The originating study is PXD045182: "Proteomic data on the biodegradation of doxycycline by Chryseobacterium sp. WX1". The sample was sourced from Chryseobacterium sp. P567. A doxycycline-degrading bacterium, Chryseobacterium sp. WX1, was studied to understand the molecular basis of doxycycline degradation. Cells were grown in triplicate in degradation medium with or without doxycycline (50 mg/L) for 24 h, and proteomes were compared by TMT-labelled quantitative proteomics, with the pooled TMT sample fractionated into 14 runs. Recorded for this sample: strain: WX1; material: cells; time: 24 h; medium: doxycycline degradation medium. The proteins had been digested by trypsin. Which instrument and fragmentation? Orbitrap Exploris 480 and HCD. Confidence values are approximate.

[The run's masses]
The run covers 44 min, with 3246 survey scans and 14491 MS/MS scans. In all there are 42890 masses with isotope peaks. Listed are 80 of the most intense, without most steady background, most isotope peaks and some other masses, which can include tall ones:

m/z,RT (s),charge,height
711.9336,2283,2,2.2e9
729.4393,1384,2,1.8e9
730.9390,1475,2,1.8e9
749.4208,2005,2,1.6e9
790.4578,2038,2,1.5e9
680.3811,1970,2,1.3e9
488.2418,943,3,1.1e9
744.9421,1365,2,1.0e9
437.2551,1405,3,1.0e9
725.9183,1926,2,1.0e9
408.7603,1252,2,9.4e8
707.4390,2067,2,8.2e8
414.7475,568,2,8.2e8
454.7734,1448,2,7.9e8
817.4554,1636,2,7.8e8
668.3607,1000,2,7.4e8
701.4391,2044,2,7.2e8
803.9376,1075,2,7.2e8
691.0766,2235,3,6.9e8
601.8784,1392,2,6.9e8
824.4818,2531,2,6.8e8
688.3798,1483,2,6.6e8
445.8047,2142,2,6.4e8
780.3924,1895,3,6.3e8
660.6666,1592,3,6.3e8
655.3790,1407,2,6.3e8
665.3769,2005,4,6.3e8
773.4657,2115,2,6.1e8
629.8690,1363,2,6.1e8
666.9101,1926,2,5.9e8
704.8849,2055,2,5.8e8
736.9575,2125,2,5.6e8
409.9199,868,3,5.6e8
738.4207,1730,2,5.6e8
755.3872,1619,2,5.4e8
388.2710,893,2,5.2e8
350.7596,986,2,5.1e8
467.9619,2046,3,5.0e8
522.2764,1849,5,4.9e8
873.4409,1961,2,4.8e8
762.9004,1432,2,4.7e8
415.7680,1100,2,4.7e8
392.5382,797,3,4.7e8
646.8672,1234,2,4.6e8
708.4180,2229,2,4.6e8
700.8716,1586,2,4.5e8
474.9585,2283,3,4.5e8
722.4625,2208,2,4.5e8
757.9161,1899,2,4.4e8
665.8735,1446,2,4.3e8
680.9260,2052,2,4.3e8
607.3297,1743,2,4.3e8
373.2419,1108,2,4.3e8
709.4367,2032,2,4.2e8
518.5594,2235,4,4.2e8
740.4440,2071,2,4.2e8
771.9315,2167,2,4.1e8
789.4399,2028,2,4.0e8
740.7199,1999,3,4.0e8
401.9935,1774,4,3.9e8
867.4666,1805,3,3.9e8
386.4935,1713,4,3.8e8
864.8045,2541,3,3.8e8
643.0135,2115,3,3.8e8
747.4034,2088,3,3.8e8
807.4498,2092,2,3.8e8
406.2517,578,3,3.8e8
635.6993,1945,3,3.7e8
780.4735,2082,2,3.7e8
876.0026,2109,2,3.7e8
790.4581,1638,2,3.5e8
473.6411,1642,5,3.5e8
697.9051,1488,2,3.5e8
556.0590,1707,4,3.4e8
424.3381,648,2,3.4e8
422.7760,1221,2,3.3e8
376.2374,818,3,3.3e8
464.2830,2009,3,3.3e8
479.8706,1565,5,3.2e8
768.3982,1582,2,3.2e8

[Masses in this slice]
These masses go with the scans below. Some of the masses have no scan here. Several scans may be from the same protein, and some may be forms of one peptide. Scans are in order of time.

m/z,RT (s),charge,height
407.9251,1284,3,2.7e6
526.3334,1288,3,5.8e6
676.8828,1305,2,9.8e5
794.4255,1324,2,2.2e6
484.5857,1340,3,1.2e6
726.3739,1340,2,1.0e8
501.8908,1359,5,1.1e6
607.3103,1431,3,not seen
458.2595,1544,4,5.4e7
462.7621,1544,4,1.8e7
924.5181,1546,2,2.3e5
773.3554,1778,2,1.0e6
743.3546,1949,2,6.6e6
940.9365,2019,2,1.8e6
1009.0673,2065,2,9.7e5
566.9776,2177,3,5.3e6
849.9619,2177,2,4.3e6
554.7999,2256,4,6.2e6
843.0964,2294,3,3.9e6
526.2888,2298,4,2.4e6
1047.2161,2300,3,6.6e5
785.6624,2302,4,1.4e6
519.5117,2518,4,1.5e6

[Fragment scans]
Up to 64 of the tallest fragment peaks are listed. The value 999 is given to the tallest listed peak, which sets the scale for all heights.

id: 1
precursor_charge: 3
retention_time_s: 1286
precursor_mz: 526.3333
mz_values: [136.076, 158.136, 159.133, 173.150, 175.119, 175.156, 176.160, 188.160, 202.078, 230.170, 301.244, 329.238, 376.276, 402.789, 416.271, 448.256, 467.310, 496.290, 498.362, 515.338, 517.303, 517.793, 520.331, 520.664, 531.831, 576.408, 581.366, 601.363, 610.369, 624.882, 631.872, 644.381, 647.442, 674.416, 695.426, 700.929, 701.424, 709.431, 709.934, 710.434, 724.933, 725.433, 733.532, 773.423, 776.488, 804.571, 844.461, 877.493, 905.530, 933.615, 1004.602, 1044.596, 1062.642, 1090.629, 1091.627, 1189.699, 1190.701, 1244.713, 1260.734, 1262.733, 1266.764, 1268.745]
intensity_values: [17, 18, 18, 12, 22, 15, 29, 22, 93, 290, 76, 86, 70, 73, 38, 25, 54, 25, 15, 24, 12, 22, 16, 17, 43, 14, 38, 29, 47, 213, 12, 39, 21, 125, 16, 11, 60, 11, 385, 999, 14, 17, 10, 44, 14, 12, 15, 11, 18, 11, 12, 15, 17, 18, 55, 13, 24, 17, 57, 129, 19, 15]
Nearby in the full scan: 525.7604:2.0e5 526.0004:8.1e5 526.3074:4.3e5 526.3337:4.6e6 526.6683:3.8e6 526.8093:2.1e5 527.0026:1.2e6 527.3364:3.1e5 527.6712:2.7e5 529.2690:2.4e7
Peptide: (+229.16)-VSVEEAK(+229.16)K(+229.16) 0.99
Identified fragments:
| m/z | ion |
|---|---|
| 230.170 | cleaved tag |
| 301.244 | a(1) |
| 329.238 | b(1) |
| 376.276 | y(1) |
| 402.789 | y(3)^2 |
| 416.271 | b(2) |
| 467.310 | y(4)^2 |
| 515.338 | b(3) |
| 520.331 | precursor-H2O^3 |
| 520.664 | precursor-H2O^3 isotope |
| 531.831 | y(5)^2 |
| 581.366 | y(6)^2 |
| 601.363 | b(7)^2 |
| 624.882 | y(7)^2 |
| 644.381 | b(4) |
| 733.532 | y(2) |
| 773.423 | b(5) |
| 804.571 | y(3) |
| 844.461 | b(6) |
| 933.615 | y(4) |

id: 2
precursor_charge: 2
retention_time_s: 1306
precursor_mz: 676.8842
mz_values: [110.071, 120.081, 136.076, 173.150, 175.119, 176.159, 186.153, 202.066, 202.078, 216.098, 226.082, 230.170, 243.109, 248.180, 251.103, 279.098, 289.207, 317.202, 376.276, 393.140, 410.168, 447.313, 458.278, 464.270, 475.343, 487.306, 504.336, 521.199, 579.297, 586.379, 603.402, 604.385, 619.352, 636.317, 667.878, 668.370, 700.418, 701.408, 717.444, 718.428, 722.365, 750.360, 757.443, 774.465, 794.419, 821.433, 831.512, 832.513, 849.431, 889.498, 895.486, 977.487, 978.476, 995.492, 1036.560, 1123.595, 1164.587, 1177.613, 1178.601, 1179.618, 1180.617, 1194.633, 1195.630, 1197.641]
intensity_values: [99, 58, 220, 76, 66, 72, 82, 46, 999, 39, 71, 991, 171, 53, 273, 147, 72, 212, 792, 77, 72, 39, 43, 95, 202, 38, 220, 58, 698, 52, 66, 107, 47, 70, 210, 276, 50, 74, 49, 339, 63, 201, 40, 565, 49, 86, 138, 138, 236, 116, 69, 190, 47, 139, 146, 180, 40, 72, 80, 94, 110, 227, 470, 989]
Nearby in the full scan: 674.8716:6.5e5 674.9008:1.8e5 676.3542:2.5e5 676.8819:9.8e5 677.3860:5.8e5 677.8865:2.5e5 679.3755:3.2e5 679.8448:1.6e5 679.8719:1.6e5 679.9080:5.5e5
Peptide: (+229.16)-SFDGNVQK(+229.16) 0.99
Identified fragments:
| m/z | ion |
|---|---|
| 120.081 | imm. F |
| 230.170 | cleaved tag |
| 289.207 | a(1) |
| 317.202 | b(1) |
| 376.276 | y(1) |
| 464.270 | b(2) |
| 487.306 | y(2)-NH3 |
| 504.336 | y(2) |
| 579.297 | b(3) |
| 586.379 | y(3)-NH3 |
| 603.402 | y(3) |
| 636.317 | b(4) |
| 667.878 | precursor-H2O^2 |
| 668.370 | precursor-NH3^2 |
| 700.418 | y(4)-NH3 |
| 717.444 | y(4) |
| 722.365 | a(5) |
| 750.360 | b(5) |
| 757.443 | y(5)-NH3 |
| 774.465 | y(5) |
| 821.433 | a(6) |
| 849.431 | b(6) |
| 889.498 | y(6) |
| 977.487 | b(7) |
| 1036.560 | y(7) |

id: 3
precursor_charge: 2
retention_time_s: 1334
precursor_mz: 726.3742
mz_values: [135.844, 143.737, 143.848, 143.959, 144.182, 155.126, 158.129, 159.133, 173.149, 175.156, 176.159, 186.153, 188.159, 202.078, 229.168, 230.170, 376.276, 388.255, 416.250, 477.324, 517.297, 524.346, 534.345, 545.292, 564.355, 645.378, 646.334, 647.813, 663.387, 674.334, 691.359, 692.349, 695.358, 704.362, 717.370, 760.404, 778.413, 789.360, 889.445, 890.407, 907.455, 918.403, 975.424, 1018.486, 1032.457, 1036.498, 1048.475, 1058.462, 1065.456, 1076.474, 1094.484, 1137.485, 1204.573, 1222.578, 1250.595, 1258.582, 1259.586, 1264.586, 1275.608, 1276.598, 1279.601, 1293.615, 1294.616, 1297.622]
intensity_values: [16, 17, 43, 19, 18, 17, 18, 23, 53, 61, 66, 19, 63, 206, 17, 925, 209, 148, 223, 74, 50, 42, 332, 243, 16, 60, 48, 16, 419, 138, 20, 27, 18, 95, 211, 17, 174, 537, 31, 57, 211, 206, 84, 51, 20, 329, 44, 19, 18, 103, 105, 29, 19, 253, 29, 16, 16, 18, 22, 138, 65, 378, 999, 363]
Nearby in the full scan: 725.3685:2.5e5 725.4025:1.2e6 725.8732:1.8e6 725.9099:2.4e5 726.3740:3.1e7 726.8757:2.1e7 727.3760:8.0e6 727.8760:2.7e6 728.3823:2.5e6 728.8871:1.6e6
Peptide: (+229.16)-WEEDEGTK(+229.16) 0.99
Identified fragments:
| m/z | ion |
|---|---|
| 230.170 | cleaved tag |
| 376.276 | y(1) |
| 388.255 | a(1) |
| 416.250 | b(1) |
| 477.324 | y(2) |
| 517.297 | a(2) |
| 534.345 | y(3) |
| 545.292 | b(2) |
| 645.378 | y(4)-H2O |
| 646.334 | a(3) |
| 663.387 | y(4) |
| 674.334 | b(3) |
| 717.370 | precursor-H2O^2 |
| 760.404 | y(5)-H2O |
| 778.413 | y(5) |
| 789.360 | b(4) |
| 889.445 | y(6)-H2O |
| 890.407 | a(5) |
| 907.455 | y(6) |
| 918.403 | b(5) |
| 975.424 | b(6) |
| 1018.486 | y(7)-H2O |
| 1036.498 | y(7) |
| 1048.475 | a(7) |
| 1058.462 | b(7)-H2O |
| 1076.474 | b(7) |

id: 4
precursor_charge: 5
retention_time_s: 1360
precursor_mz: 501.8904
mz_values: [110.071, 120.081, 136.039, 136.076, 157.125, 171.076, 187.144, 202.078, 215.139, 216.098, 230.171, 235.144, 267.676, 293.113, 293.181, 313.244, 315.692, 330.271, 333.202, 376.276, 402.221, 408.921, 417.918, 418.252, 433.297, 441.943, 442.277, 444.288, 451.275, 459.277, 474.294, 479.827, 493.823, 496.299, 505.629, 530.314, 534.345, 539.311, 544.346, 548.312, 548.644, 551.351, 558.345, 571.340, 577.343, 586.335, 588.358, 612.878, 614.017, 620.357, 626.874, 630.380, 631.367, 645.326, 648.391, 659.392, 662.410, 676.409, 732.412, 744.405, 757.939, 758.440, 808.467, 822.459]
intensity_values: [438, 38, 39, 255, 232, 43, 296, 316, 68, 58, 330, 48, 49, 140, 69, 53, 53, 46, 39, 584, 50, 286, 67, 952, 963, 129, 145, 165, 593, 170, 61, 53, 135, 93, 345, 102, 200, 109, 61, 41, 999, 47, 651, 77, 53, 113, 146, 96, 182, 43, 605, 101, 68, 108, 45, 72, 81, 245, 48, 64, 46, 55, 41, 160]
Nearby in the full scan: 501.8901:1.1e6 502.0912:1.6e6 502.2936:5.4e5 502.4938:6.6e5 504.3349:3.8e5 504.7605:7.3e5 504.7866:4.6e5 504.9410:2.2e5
Peptide: (+229.16)-KGDK(+229.16)VEHVYEITNTGK(+229.16) 0.90; or K(+229.16)GDK(+229.16)VEHVYEITNTGK(+229.16) 0.10
The fragments leave the site open.
Identified fragments for the first candidate:
| m/z | ion |
|---|---|
| 110.071 | imm. H |
| 136.076 | imm. Y |
| 187.144 | internal IT-CO |
| 215.139 | internal IT |
| 216.098 | internal TN |
| 230.171 | cleaved tag |
| 267.676 | y(3)^2 |
| 293.113 | internal YE |
| 315.692 | y(4)-H2O^2 |
| 330.271 | a(1) |
| 376.276 | y(1) |
| 418.252 | b(7)^3 |
| 433.297 | y(2) |
| 444.288 | b(4)^2 |
| 451.275 | b(8)^3 |
| 493.823 | b(5)^2 |
| 505.629 | b(9)^3 |
| 530.314 | b(3) |
| 534.345 | y(3) |
| 548.644 | b(10)^3 |
| 558.345 | b(6)^2 |
| 586.335 | b(11)^3 |
| 626.874 | b(7)^2 |
| 630.380 | y(4)-H2O |
| 631.367 | y(4)-NH3 |
| 648.391 | y(4) |
| 676.409 | b(8)^2 |
| 732.412 | y(5)-NH3 |
| 757.939 | b(9)^2 |
| 758.440 | b(9)^2 isotope |
| 822.459 | b(10)^2 |

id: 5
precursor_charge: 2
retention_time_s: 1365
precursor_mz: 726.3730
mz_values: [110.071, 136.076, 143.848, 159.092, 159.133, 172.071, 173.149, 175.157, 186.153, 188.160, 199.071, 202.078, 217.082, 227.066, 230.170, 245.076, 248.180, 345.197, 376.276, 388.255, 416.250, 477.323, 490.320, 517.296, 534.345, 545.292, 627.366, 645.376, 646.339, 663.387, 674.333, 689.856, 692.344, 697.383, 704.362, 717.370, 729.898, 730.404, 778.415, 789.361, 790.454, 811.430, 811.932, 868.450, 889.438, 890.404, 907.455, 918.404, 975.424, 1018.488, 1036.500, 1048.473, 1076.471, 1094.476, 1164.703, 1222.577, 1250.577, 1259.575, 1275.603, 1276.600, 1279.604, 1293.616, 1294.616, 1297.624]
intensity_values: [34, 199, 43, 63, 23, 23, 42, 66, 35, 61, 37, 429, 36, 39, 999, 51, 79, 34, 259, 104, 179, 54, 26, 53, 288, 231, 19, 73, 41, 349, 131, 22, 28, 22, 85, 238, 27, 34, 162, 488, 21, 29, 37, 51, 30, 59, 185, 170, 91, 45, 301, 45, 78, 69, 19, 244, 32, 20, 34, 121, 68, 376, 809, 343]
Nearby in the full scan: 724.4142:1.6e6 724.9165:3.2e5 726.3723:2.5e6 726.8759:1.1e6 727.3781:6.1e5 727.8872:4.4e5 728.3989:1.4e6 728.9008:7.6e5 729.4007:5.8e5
The same precursor as scan 3. Recurring here: that scan's b(7), y(1), y(2), y(3), y(4), y(5), y(6) and y(7).
Peptide: (+229.16)-WEEDEGTK(+229.16) 0.99
Identified fragments:
| m/z | ion |
|---|---|
| 159.092 | imm. W |
| 217.082 | internal ED-CO |
| 227.066 | internal ED-H2O |
| 230.170 | cleaved tag |
| 245.076 | internal ED |
| 376.276 | y(1) |
| 388.255 | a(1) |
| 416.250 | b(1) |
| 477.323 | y(2) |
| 517.296 | a(2) |
| 534.345 | y(3) |
| 545.292 | b(2) |
| 645.376 | y(4)-H2O |
| 646.339 | a(3) |
| 663.387 | y(4) |
| 674.333 | b(3) |
| 717.370 | precursor-H2O^2 |
| 778.415 | y(5) |
| 789.361 | b(4) |
| 889.438 | y(6)-H2O |
| 890.404 | a(5) |
| 907.455 | y(6) |
| 918.404 | b(5) |
| 975.424 | b(6) |
| 1018.488 | y(7)-H2O |
| 1036.500 | y(7) |
| 1048.473 | a(7) |
| 1076.471 | b(7) |

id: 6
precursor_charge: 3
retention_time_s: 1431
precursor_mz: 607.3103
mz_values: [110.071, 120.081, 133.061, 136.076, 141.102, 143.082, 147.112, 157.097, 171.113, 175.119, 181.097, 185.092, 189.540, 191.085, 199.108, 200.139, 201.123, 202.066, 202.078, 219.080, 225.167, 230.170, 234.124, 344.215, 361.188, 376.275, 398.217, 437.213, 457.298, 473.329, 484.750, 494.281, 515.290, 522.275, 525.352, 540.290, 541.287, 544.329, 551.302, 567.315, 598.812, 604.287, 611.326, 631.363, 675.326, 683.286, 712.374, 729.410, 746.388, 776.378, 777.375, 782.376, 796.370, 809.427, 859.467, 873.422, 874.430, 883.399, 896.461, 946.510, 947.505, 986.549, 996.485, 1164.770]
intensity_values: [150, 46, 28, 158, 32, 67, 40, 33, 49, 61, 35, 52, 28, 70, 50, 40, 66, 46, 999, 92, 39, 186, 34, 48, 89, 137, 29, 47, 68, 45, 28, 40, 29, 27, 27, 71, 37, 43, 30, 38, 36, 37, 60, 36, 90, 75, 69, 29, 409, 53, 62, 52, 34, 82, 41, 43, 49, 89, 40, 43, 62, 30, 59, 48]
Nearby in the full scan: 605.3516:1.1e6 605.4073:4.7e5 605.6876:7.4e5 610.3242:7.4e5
Peptide: unidentified

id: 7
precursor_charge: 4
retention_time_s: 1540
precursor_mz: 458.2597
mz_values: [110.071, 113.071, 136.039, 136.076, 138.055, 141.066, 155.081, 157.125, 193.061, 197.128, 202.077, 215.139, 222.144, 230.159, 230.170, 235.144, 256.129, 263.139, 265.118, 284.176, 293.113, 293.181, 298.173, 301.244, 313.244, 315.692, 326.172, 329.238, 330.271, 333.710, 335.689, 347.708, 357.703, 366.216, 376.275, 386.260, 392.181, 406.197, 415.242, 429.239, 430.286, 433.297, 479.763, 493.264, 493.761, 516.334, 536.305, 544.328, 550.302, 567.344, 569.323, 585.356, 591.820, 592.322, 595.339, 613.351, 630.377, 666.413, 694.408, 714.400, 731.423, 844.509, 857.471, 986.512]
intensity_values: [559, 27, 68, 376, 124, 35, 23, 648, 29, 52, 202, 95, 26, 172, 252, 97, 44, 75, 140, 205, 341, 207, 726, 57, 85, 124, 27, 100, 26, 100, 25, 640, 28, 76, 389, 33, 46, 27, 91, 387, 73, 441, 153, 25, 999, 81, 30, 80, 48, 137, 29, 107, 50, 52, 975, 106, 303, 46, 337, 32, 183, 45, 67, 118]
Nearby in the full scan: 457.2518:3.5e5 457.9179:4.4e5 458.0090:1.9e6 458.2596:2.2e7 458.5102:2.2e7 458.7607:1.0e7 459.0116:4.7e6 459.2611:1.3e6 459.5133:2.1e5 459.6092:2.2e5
Peptide: (+229.16)-VEHVYEITNT(-18.01)GK(+229.16) 0.90
Identified fragments:
| m/z | ion |
|---|---|
| 110.071 | imm. H |
| 113.071 | internal T(-18.01)G-CO |
| 136.076 | imm. Y |
| 141.066 | internal T(-18.01)G |
| 197.128 | internal IT-H2O |
| 215.139 | internal IT |
| 230.170 | cleaved tag |
| 235.144 | internal VY-CO |
| 263.139 | internal VY |
| 265.118 | internal YE-CO |
| 293.113 | internal YE |
| 298.173 | b(3)^2 |
| 301.244 | a(1) |
| 315.692 | y(4)^2 |
| 329.238 | b(1) |
| 347.708 | b(4)^2 |
| 357.703 | y(5)-NH3^2 |
| 366.216 | y(5)^2 |
| 376.275 | y(1) |
| 392.181 | internal VYE |
| 406.197 | internal YEI |
| 429.239 | b(5)^2 |
| 430.286 | a(2) |
| 433.297 | y(2) |
| 493.761 | b(6)^2 |
| 516.334 | y(3) |
| 550.302 | b(7)^2 |
| 567.344 | a(3) |
| 591.820 | b(8)-H2O^2 |
| 592.322 | b(8)-H2O^2 isotope |
| 595.339 | b(3) |
| 613.351 | y(4)-NH3 |
| 630.377 | y(4) |
| 666.413 | a(4) |
| 694.408 | b(4) |
| 714.400 | y(5)-NH3 |
| 731.423 | y(5) |
| 844.509 | y(6) |
| 857.471 | b(5) |
| 986.512 | b(6) |

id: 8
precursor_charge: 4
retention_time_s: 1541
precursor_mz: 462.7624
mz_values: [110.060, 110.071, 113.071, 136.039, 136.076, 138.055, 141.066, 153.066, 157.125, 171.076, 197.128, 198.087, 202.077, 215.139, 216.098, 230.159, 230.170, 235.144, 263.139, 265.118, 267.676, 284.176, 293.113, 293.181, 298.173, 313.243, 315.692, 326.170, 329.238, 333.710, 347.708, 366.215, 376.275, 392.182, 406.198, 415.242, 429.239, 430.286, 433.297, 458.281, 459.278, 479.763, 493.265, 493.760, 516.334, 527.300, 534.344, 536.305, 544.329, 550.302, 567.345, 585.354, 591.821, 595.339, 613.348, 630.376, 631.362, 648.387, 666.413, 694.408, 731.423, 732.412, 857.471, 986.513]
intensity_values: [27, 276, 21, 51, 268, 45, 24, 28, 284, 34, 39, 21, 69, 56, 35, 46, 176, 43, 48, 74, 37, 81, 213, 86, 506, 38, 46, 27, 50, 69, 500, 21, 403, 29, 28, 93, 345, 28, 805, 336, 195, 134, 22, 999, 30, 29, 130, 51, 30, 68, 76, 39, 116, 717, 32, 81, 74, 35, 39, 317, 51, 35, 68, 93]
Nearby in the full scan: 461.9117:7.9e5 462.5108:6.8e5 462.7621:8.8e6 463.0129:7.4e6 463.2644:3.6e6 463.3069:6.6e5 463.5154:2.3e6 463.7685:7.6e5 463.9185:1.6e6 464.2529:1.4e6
Relative to scan 7, the neutral mass is about 18.01 Da heavier. Recurring here: that scan's b(4)^2, b(5), b(5)^2, b(6), b(6)^2, b(7)^2, y(1) and y(2). Shifted by that mass: that scan's y(3) to 534.344, y(4) to 648.387.
Peptide: (+229.16)-VEHVYEITNTGK(+229.16) 0.99
Identified fragments:
| m/z | ion |
|---|---|
| 110.071 | imm. H |
| 136.076 | imm. Y |
| 197.128 | internal IT-H2O |
| 198.087 | internal TN-H2O |
| 215.139 | internal IT |
| 216.098 | internal TN |
| 230.170 | cleaved tag |
| 235.144 | internal VY-CO |
| 263.139 | internal VY |
| 265.118 | internal YE-CO |
| 267.676 | y(3)^2 |
| 293.113 | internal YE |
| 298.173 | b(3)^2 |
| 315.692 | y(4)-H2O^2 |
| 329.238 | b(1) |
| 347.708 | b(4)^2 |
| 366.215 | y(5)-H2O^2 |
| 376.275 | y(1) |
| 392.182 | internal VYE |
| 406.198 | internal YEI |
| 429.239 | b(5)^2 |
| 430.286 | a(2) |
| 433.297 | y(2) |
| 458.281 | b(2) |
| 493.760 | b(6)^2 |
| 516.334 | y(3)-H2O |
| 534.344 | y(3) |
| 550.302 | b(7)^2 |
| 567.345 | a(3) |
| 591.821 | b(8)-H2O^2 |
| 595.339 | b(3) |
| 630.376 | y(4)-H2O |
| 631.362 | y(4)-NH3 |
| 648.387 | y(4) |
| 666.413 | a(4) |
| 694.408 | b(4) |
| 731.423 | y(5)-H2O |
| 732.412 | y(5)-NH3 |
| 857.471 | b(5) |
| 986.513 | b(6) |

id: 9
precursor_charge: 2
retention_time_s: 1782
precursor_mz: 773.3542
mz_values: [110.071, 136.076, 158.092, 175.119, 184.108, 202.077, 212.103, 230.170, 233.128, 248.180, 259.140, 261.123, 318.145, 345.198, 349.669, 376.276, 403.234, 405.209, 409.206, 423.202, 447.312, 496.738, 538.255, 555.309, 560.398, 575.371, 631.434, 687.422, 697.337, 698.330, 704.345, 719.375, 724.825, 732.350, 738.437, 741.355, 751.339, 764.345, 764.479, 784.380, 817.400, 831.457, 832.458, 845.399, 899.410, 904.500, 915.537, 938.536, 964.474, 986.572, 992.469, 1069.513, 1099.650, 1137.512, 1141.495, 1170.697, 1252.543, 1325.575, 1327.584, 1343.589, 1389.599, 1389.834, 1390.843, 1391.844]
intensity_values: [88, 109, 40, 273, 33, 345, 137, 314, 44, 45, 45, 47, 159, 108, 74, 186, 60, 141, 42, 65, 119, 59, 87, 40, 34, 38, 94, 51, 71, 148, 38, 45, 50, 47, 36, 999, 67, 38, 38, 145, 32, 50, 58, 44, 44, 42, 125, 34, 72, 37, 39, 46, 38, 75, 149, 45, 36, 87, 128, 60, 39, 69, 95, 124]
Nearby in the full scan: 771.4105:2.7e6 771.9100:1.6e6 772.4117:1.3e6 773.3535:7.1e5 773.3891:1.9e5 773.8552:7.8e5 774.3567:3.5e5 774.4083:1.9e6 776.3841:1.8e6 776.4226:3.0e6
Peptide: (+229.16)-DTHDFFMM(+15.99)TR 0.75; or (+229.16)-DTHDFFM(+15.99)MTR 0.25
The fragments leave the site open.
Identified fragments for the first candidate:
| m/z | ion |
|---|---|
| 110.071 | imm. H |
| 158.092 | y(1)-NH3 |
| 175.119 | y(1) |
| 230.170 | cleaved tag |
| 259.140 | y(2)-NH3 |
| 345.198 | b(1) |
| 423.202 | y(3) |
| 496.738 | b(6)^2 |
| 555.309 | a(3) |
| 698.330 | b(4) |
| 741.355 | precursor-CH4SO^2 |
| 764.345 | precursor-H2O^2 |
| 784.380 | y(6)-CH4SO |
| 817.400 | a(5) |
| 845.399 | b(5) |
| 899.410 | y(7)-CH4SO |
| 964.474 | a(6) |
| 992.469 | b(6) |
| 1137.512 | y(9)-CH4SO |
| 1252.543 | b(8)-H2O |

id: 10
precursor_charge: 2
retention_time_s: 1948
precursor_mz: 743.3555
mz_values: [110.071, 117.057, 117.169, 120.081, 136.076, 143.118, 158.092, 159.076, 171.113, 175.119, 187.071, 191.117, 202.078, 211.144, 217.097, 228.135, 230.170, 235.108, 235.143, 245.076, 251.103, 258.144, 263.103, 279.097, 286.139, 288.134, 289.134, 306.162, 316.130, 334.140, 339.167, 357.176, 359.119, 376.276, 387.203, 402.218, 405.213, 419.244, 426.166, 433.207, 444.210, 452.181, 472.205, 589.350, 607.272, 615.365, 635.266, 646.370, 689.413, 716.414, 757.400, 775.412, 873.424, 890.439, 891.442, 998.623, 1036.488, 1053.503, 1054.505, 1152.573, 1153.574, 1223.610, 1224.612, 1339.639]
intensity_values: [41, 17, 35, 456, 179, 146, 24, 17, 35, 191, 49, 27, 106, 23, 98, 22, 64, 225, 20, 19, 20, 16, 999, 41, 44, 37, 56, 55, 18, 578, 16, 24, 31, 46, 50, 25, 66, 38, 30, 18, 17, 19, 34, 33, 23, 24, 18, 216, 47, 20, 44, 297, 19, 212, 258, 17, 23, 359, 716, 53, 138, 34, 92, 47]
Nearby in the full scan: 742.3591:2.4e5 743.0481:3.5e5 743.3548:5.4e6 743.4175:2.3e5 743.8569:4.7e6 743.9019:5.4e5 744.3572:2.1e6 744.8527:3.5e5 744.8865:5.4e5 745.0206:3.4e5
Peptide: FDAVYDEGGLIMR 0.99
Identified fragments:
| m/z | ion |
|---|---|
| 120.081 | imm. F |
| 136.076 | imm. Y |
| 143.118 | internal AV-CO |
| 158.092 | y(1)-NH3 |
| 159.076 | internal DA-CO |
| 171.113 | internal AV |
| 175.119 | y(1) |
| 187.071 | internal DA |
| 228.135 | internal GGL |
| 235.108 | a(2) |
| 245.076 | internal DE |
| 251.103 | internal YD-CO |
| 263.103 | b(2) |
| 279.097 | internal YD |
| 286.139 | internal DAV |
| 289.134 | y(2)-NH3 |
| 306.162 | y(2) |
| 316.130 | b(3)-H2O |
| 334.140 | b(3) |
| 357.176 | internal EGGL |
| 359.119 | internal DEGG |
| 402.218 | y(3)-NH3 |
| 405.213 | a(4) |
| 419.244 | y(3) |
| 433.207 | b(4) |
| 589.350 | y(5) |
| 646.370 | y(6) |
| 757.400 | y(7)-H2O |
| 775.412 | y(7) |
| 890.439 | y(8) |
| 1053.503 | y(9) |
| 1152.573 | y(10) |
| 1223.610 | y(11) |

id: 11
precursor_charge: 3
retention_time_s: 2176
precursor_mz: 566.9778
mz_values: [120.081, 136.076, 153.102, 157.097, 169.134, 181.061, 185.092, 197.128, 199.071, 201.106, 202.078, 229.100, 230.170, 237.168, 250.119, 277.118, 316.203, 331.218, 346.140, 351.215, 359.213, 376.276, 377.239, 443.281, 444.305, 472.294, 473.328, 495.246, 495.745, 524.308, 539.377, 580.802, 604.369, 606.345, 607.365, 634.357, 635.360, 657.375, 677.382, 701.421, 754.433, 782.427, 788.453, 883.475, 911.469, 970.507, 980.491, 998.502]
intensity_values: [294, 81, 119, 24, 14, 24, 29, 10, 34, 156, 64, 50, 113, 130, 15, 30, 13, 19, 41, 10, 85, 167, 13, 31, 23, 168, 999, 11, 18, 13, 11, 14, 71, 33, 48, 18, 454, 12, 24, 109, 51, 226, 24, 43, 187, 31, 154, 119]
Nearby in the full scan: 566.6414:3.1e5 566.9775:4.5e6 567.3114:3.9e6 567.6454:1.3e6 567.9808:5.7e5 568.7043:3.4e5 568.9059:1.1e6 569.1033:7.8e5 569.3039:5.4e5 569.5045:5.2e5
Peptide: (+229.16)-ELYFESPMPK(+229.16) 0.99
Identified fragments:
| m/z | ion |
|---|---|
| 120.081 | imm. F |
| 136.076 | imm. Y |
| 157.097 | internal SP-CO |
| 185.092 | internal SP |
| 201.106 | internal PM-CO |
| 229.100 | internal PM |
| 230.170 | cleaved tag |
| 237.168 | y(2)^2 |
| 277.118 | internal FE |
| 331.218 | a(1) |
| 351.215 | y(4)^2 |
| 359.213 | b(1) |
| 376.276 | y(1) |
| 444.305 | a(2) |
| 472.294 | b(2) |
| 473.328 | y(2) |
| 604.369 | y(3) |
| 607.365 | a(3) |
| 635.360 | b(3) |
| 701.421 | y(4) |
| 754.433 | a(4) |
| 782.427 | b(4) |
| 788.453 | y(5) |
| 883.475 | a(5) |
| 911.469 | b(5) |
| 970.507 | a(6) |
| 980.491 | b(6)-H2O |
| 998.502 | b(6) |

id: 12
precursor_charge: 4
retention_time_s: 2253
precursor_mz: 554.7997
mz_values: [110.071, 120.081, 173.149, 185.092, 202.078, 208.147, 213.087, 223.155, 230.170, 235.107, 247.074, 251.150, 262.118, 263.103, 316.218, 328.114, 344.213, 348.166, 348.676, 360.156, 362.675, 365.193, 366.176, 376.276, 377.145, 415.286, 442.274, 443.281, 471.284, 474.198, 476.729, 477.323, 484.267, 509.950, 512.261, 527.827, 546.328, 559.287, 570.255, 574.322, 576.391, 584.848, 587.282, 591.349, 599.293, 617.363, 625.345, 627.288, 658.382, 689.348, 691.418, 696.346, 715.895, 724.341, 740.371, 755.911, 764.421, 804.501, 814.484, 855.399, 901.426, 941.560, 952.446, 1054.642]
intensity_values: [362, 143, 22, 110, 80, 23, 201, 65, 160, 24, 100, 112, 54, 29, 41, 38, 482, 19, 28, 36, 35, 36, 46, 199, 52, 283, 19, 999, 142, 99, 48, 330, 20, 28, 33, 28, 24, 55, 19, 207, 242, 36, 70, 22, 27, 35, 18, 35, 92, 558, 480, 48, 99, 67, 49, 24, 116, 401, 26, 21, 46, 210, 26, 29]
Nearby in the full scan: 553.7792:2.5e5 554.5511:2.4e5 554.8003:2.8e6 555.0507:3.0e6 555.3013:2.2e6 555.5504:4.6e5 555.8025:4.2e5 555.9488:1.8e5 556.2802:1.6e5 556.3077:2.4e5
Peptide: (+229.16)-NVMDPDFNLHLDVTK(+229.16) 0.99
Identified fragments:
| m/z | ion |
|---|---|
| 110.071 | imm. H |
| 120.081 | imm. F |
| 185.092 | internal DP-CO |
| 213.087 | internal DP |
| 223.155 | internal LH-CO |
| 230.170 | cleaved tag |
| 235.107 | internal DF-CO |
| 247.074 | internal MD |
| 251.150 | internal LH |
| 262.118 | internal FN |
| 263.103 | internal DF |
| 316.218 | a(1) |
| 328.114 | internal DPD |
| 344.213 | b(1) |
| 360.156 | internal PDF |
| 365.193 | internal NLH |
| 366.176 | internal HLD |
| 376.276 | y(1) |
| 377.145 | internal DFN |
| 415.286 | a(2) |
| 443.281 | b(2) |
| 471.284 | y(6)^2 |
| 474.198 | internal PDFN |
| 477.323 | y(2) |
| 509.950 | y(11)^3 |
| 512.261 | internal FNLH |
| 527.827 | y(7)^2 |
| 546.328 | a(3) |
| 574.322 | b(3) |
| 576.391 | y(3) |
| 584.848 | y(8)^2 |
| 587.282 | internal PDFNL |
| 658.382 | y(9)^2 |
| 689.348 | b(4) |
| 691.418 | y(4) |
| 715.895 | y(10)^2 |
| 724.341 | internal PDFNLH |
| 755.911 | y(11)-NH3^2 |
| 764.421 | y(11)^2 |
| 804.501 | y(5) |
| 901.426 | b(6) |
| 941.560 | y(6) |
| 1054.642 | y(7) |

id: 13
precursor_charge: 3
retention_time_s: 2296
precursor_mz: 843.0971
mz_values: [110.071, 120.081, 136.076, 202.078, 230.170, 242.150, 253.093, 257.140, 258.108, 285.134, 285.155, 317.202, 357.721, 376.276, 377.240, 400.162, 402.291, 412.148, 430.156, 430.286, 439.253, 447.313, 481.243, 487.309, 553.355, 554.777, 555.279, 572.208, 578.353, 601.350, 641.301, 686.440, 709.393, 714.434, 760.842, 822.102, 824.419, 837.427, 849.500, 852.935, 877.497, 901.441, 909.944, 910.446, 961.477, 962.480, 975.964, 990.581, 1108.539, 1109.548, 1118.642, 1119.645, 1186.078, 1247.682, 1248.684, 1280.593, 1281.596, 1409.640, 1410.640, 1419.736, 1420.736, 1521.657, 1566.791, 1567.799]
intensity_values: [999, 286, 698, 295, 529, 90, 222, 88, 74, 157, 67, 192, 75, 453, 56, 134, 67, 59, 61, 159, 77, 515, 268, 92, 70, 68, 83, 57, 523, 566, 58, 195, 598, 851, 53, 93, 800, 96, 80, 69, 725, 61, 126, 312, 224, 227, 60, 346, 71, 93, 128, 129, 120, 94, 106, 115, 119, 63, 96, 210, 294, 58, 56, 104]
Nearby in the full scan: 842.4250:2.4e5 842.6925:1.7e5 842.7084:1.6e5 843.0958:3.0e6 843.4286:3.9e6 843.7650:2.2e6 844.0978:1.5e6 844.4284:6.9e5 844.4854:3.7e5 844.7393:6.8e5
Peptide: (+229.16)-SIGNLYLQEGDFHDMMAK(+229.16) 0.99
Identified fragments:
| m/z | ion |
|---|---|
| 110.071 | imm. H |
| 120.081 | imm. F |
| 136.076 | imm. Y |
| 230.170 | cleaved tag |
| 242.150 | internal LQ |
| 253.093 | internal HD |
| 257.140 | internal FH-CO |
| 258.108 | internal QE |
| 285.134 | internal FH |
| 285.155 | internal IGN |
| 317.202 | b(1) |
| 376.276 | y(1) |
| 400.162 | internal DFH |
| 402.291 | a(2) |
| 430.156 | internal QEGD |
| 430.286 | b(2) |
| 447.313 | y(2) |
| 481.243 | y(6)^2 |
| 487.309 | b(3) |
| 554.777 | y(7)^2 |
| 555.279 | y(7)^2 isotope |
| 578.353 | y(3) |
| 601.350 | b(4) |
| 686.440 | a(5) |
| 709.393 | y(4) |
| 714.434 | b(5) |
| 760.842 | y(11)-NH3^2 |
| 824.419 | y(5) |
| 837.427 | precursor-NH3^3 |
| 849.500 | a(6) |
| 877.497 | b(6) |
| 909.944 | b(14)^2 |
| 961.477 | y(6) |
| 962.480 | y(6) isotope |
| 990.581 | b(7) |
| 1108.539 | y(7) |
| 1109.548 | y(7) isotope |
| 1118.642 | b(8) |
| 1119.645 | b(8) isotope |
| 1247.682 | b(9) |
| 1248.684 | b(9) isotope |
| 1280.593 | y(9) |
| 1281.596 | y(9) isotope |
| 1409.640 | y(10) |
| 1410.640 | y(10) isotope |
| 1419.736 | b(11) |
| 1420.736 | b(11) isotope |
| 1566.791 | b(12) |
| 1567.799 | b(12) isotope |

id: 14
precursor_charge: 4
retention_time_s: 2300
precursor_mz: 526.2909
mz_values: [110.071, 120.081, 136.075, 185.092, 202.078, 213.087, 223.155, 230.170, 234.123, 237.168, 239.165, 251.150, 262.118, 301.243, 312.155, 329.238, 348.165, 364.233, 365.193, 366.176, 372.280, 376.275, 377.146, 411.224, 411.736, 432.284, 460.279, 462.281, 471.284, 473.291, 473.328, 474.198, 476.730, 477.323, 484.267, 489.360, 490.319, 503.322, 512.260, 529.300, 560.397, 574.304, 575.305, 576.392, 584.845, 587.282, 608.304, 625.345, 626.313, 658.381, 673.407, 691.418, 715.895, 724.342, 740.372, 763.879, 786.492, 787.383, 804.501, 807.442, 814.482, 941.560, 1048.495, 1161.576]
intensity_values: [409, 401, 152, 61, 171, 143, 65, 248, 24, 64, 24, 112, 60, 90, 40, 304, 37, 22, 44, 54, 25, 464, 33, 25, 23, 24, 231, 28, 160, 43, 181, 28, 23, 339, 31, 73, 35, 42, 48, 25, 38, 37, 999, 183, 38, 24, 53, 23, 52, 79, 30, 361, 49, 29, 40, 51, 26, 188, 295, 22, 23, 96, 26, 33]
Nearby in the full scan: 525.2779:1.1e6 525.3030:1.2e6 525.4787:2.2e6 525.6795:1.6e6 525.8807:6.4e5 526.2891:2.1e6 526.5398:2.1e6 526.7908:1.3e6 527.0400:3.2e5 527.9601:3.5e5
Against scan 12, the neutral mass is about 114.04 Da lighter. The peaks in common include that scan's y(3), y(4), y(5), y(6), y(6)^2, y(8)^2, y(9)^2 and y(10)^2. Shifted by that mass: that scan's b(2) to 329.238 (b(1) here), b(3) to 460.279 (b(2) here), b(4) to 575.305 (b(3) here), b(6) to 787.383 (b(5) here).
Peptide: (+229.16)-VMDPDFNLHLDVTK(+229.16) 0.99
Identified fragments:
| m/z | ion |
|---|---|
| 110.071 | imm. H |
| 120.081 | imm. F |
| 185.092 | internal DP-CO |
| 213.087 | internal DP |
| 223.155 | internal LH-CO |
| 230.170 | cleaved tag |
| 234.123 | internal FN-CO |
| 239.165 | y(2)^2 |
| 251.150 | internal LH |
| 262.118 | internal FN |
| 301.243 | a(1) |
| 329.238 | b(1) |
| 364.233 | internal LHL |
| 365.193 | internal NLH |
| 366.176 | internal HLD |
| 376.275 | y(1) |
| 377.146 | internal DFN |
| 432.284 | a(2) |
| 460.279 | b(2) |
| 462.281 | y(6)-H2O^2 |
| 471.284 | y(6)^2 |
| 474.198 | internal PDFN |
| 477.323 | y(2) |
| 512.260 | internal FNLH |
| 575.305 | b(3) |
| 576.392 | y(3) |
| 584.845 | y(8)^2 |
| 587.282 | internal PDFNL |
| 658.381 | y(9)^2 |
| 673.407 | y(4)-H2O |
| 691.418 | y(4) |
| 715.895 | y(10)^2 |
| 724.342 | internal PDFNLH |
| 763.879 | b(11)^2 |
| 786.492 | y(5)-H2O |
| 787.383 | b(5) |
| 804.501 | y(5) |
| 941.560 | y(6) |
| 1048.495 | b(7) |
| 1161.576 | b(8) |

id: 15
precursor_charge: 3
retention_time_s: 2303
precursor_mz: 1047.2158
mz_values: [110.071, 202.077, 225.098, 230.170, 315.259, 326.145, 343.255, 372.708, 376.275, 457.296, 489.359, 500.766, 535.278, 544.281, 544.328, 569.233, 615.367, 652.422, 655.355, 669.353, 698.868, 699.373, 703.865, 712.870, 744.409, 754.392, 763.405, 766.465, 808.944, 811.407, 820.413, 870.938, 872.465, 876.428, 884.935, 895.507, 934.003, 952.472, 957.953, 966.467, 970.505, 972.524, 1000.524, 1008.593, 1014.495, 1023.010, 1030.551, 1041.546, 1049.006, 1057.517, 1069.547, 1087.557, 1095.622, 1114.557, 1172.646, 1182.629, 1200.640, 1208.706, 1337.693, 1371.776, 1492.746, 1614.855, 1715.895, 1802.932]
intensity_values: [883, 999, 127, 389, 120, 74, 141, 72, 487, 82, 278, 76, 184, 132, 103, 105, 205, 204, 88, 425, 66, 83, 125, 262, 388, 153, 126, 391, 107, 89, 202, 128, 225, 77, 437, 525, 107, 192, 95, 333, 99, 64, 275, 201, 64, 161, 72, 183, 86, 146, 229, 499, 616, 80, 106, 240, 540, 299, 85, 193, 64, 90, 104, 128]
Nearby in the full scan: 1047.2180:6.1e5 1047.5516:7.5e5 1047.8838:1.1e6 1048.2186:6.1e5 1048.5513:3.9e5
Peptide: (+229.16)-INSAEQQSIHSTNEYLSIENYLK(+229.16) 0.99
Identified fragments:
| m/z | ion |
|---|---|
| 110.071 | imm. H |
| 225.098 | internal HS |
| 230.170 | cleaved tag |
| 315.259 | a(1) |
| 326.145 | internal HST |
| 343.255 | b(1) |
| 376.275 | y(1) |
| 457.296 | b(2) |
| 489.359 | y(2) |
| 544.328 | b(3) |
| 615.367 | b(4) |
| 652.422 | y(3) |
| 669.353 | b(10)^2 |
| 703.865 | b(11)-H2O^2 |
| 712.870 | b(11)^2 |
| 744.409 | b(5) |
| 754.392 | b(12)-H2O^2 |
| 766.465 | y(4) |
| 811.407 | b(13)-H2O^2 |
| 820.413 | b(13)^2 |
| 872.465 | b(6) |
| 876.428 | b(14)-NH3^2 |
| 884.935 | b(14)^2 |
| 895.507 | y(5) |
| 957.953 | b(15)-NH3^2 |
| 966.467 | b(15)^2 |
| 970.505 | y(14)^2 |
| 972.524 | a(7) |
| 1000.524 | b(7) |
| 1008.593 | y(6) |
| 1014.495 | b(16)-NH3^2 |
| 1023.010 | b(16)^2 |
| 1041.546 | precursor-NH3^3 |
| 1057.517 | b(17)-H2O^2 |
| 1069.547 | b(8)-H2O |
| 1087.557 | b(8) |
| 1095.622 | y(7) |
| 1114.557 | b(18)-NH3^2 |
| 1172.646 | a(9) |
| 1182.629 | b(9)-H2O |
| 1200.640 | b(9) |
| 1208.706 | y(8) |
| 1337.693 | b(10) |
| 1371.776 | y(9) |
| 1614.855 | y(11) |
| 1715.895 | y(12) |
| 1802.932 | y(13) |

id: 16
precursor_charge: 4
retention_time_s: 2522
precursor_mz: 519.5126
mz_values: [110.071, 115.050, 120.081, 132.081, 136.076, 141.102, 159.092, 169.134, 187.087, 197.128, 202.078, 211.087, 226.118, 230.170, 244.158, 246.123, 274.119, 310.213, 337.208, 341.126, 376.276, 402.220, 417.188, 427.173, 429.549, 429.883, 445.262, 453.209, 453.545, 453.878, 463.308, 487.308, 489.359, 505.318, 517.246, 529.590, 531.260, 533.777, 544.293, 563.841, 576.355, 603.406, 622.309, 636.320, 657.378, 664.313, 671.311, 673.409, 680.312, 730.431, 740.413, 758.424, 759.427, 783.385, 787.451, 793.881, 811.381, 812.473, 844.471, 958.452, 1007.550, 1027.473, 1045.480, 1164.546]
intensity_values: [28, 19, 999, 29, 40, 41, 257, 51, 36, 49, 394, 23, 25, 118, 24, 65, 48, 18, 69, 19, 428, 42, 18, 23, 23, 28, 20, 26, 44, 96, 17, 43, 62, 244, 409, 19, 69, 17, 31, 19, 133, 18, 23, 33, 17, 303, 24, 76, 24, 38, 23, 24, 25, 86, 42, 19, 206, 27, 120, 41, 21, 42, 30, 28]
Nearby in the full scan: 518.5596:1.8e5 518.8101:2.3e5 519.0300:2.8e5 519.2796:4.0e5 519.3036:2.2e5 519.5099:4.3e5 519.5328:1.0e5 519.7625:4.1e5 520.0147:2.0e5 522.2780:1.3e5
Peptide: (+229.16)-GDDFFFSWGGGPAEK(+229.16) 0.99
Identified fragments:
| m/z | ion |
|---|---|
| 115.050 | internal GG |
| 120.081 | imm. F |
| 159.092 | imm. W |
| 226.118 | internal GPA |
| 230.170 | cleaved tag |
| 244.158 | y(2)-H2O^2 |
| 246.123 | internal SW-CO |
| 274.119 | internal SW |
| 337.208 | y(4)^2 |
| 376.276 | y(1) |
| 402.220 | b(2) |
| 487.308 | y(2)-H2O |
| 505.318 | y(2) |
| 517.246 | b(3) |
| 576.355 | y(3) |
| 636.320 | a(4) |
| 664.313 | b(4) |
| 673.409 | y(4) |
| 730.431 | y(5) |
| 783.385 | a(5) |
| 787.451 | y(6) |
| 811.381 | b(5) |
| 844.471 | y(7) |
| 958.452 | b(6) |
| 1027.473 | b(7)-H2O |
| 1045.480 | b(7) |

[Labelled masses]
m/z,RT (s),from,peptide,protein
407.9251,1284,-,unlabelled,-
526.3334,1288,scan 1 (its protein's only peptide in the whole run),(+229.16)-VSVEEAK(+229.16)K(+229.16),Histone H1 (A0A1Z3W158) (rests on one peptide)
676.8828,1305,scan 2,(+229.16)-SFDGNVQK(+229.16),DUF1573 domain-containing protein (A0A411DHZ0)
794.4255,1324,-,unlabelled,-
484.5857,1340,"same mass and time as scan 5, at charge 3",(+229.16)-WEEDEGTK(+229.16),SRPBCC domain-containing protein (A0A0N0ZUK7)
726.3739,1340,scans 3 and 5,(+229.16)-WEEDEGTK(+229.16),SRPBCC domain-containing protein (A0A0N0ZUK7)
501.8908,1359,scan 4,(+229.16)-KGDK(+229.16)VEHVYEITNTGK(+229.16) (site uncertain),DUF1573 domain-containing protein (A0A411DHZ0)
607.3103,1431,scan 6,unlabelled,-
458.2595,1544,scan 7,(+229.16)-VEHVYEITNT(-18.01)GK(+229.16),DUF1573 domain-containing protein (A0A411DHZ0)
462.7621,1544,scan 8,(+229.16)-VEHVYEITNTGK(+229.16),DUF1573 domain-containing protein (A0A411DHZ0)
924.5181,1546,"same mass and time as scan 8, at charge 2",(+229.16)-VEHVYEITNTGK(+229.16),DUF1573 domain-containing protein (A0A411DHZ0)
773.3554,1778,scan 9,(+229.16)-DTHDFFMM(+15.99)TR (site uncertain),Hemin-degrading factor (A0A411DLP5)
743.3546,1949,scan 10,FDAVYDEGGLIMR,M20/M25/M40 family metallo-hydrolase (A0AAD0YWX4)
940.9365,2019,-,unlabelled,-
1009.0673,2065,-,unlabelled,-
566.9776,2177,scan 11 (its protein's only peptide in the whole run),(+229.16)-ELYFESPMPK(+229.16),Pseudouridine synthase (A0A411DTX6) (rests on one peptide)
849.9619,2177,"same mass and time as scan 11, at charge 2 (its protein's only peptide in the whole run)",(+229.16)-ELYFESPMPK(+229.16),Pseudouridine synthase (A0A411DTX6) (rests on one peptide)
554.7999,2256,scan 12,(+229.16)-NVMDPDFNLHLDVTK(+229.16),Hemin-degrading factor (A0A411DLP5)
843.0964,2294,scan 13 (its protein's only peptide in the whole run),(+229.16)-SIGNLYLQEGDFHDMMAK(+229.16),DUF4350 domain-containing protein (A0A411DNI7) (rests on one peptide)
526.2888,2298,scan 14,(+229.16)-VMDPDFNLHLDVTK(+229.16),Hemin-degrading factor (A0A411DLP5)
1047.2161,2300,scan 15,(+229.16)-INSAEQQSIHSTNEYLSIENYLK(+229.16),M20/M25/M40 family metallo-hydrolase (A0AAD0YWX4)
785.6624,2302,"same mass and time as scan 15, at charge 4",(+229.16)-INSAEQQSIHSTNEYLSIENYLK(+229.16),M20/M25/M40 family metallo-hydrolase (A0AAD0YWX4)
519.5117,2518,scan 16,(+229.16)-GDDFFFSWGGGPAEK(+229.16),SRPBCC domain-containing protein (A0A0N0ZUK7)

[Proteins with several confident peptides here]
- Scans 2, 4, 7 and 8: 3 peptides of DUF1573 domain-containing protein (EU348_01980, A0A411DHZ0, Chryseobacterium indologenes). These scans cover residues 83-98 and 138-145 of its 168 residues.
- Scans 3, 5 and 16: 2 peptides of SRPBCC domain-containing protein (AOB46_20345, A0A0N0ZUK7, Chryseobacterium indologenes). These scans cover residues 41-55 and 71-78 of its 128 residues.
- Scans 9, 12 and 14: 3 peptides of Hemin-degrading factor (EU348_08910, A0A411DLP5, Chryseobacterium indologenes). These scans cover residues 196-205 and 273-287 of its 342 residues.
- Scans 10 and 15: 2 peptides of M20/M25/M40 family metallo-hydrolase (EG352_19890, A0AAD0YWX4, Chryseobacterium indologenes). These scans cover residues 233-245 and 474-496 of its 510 residues.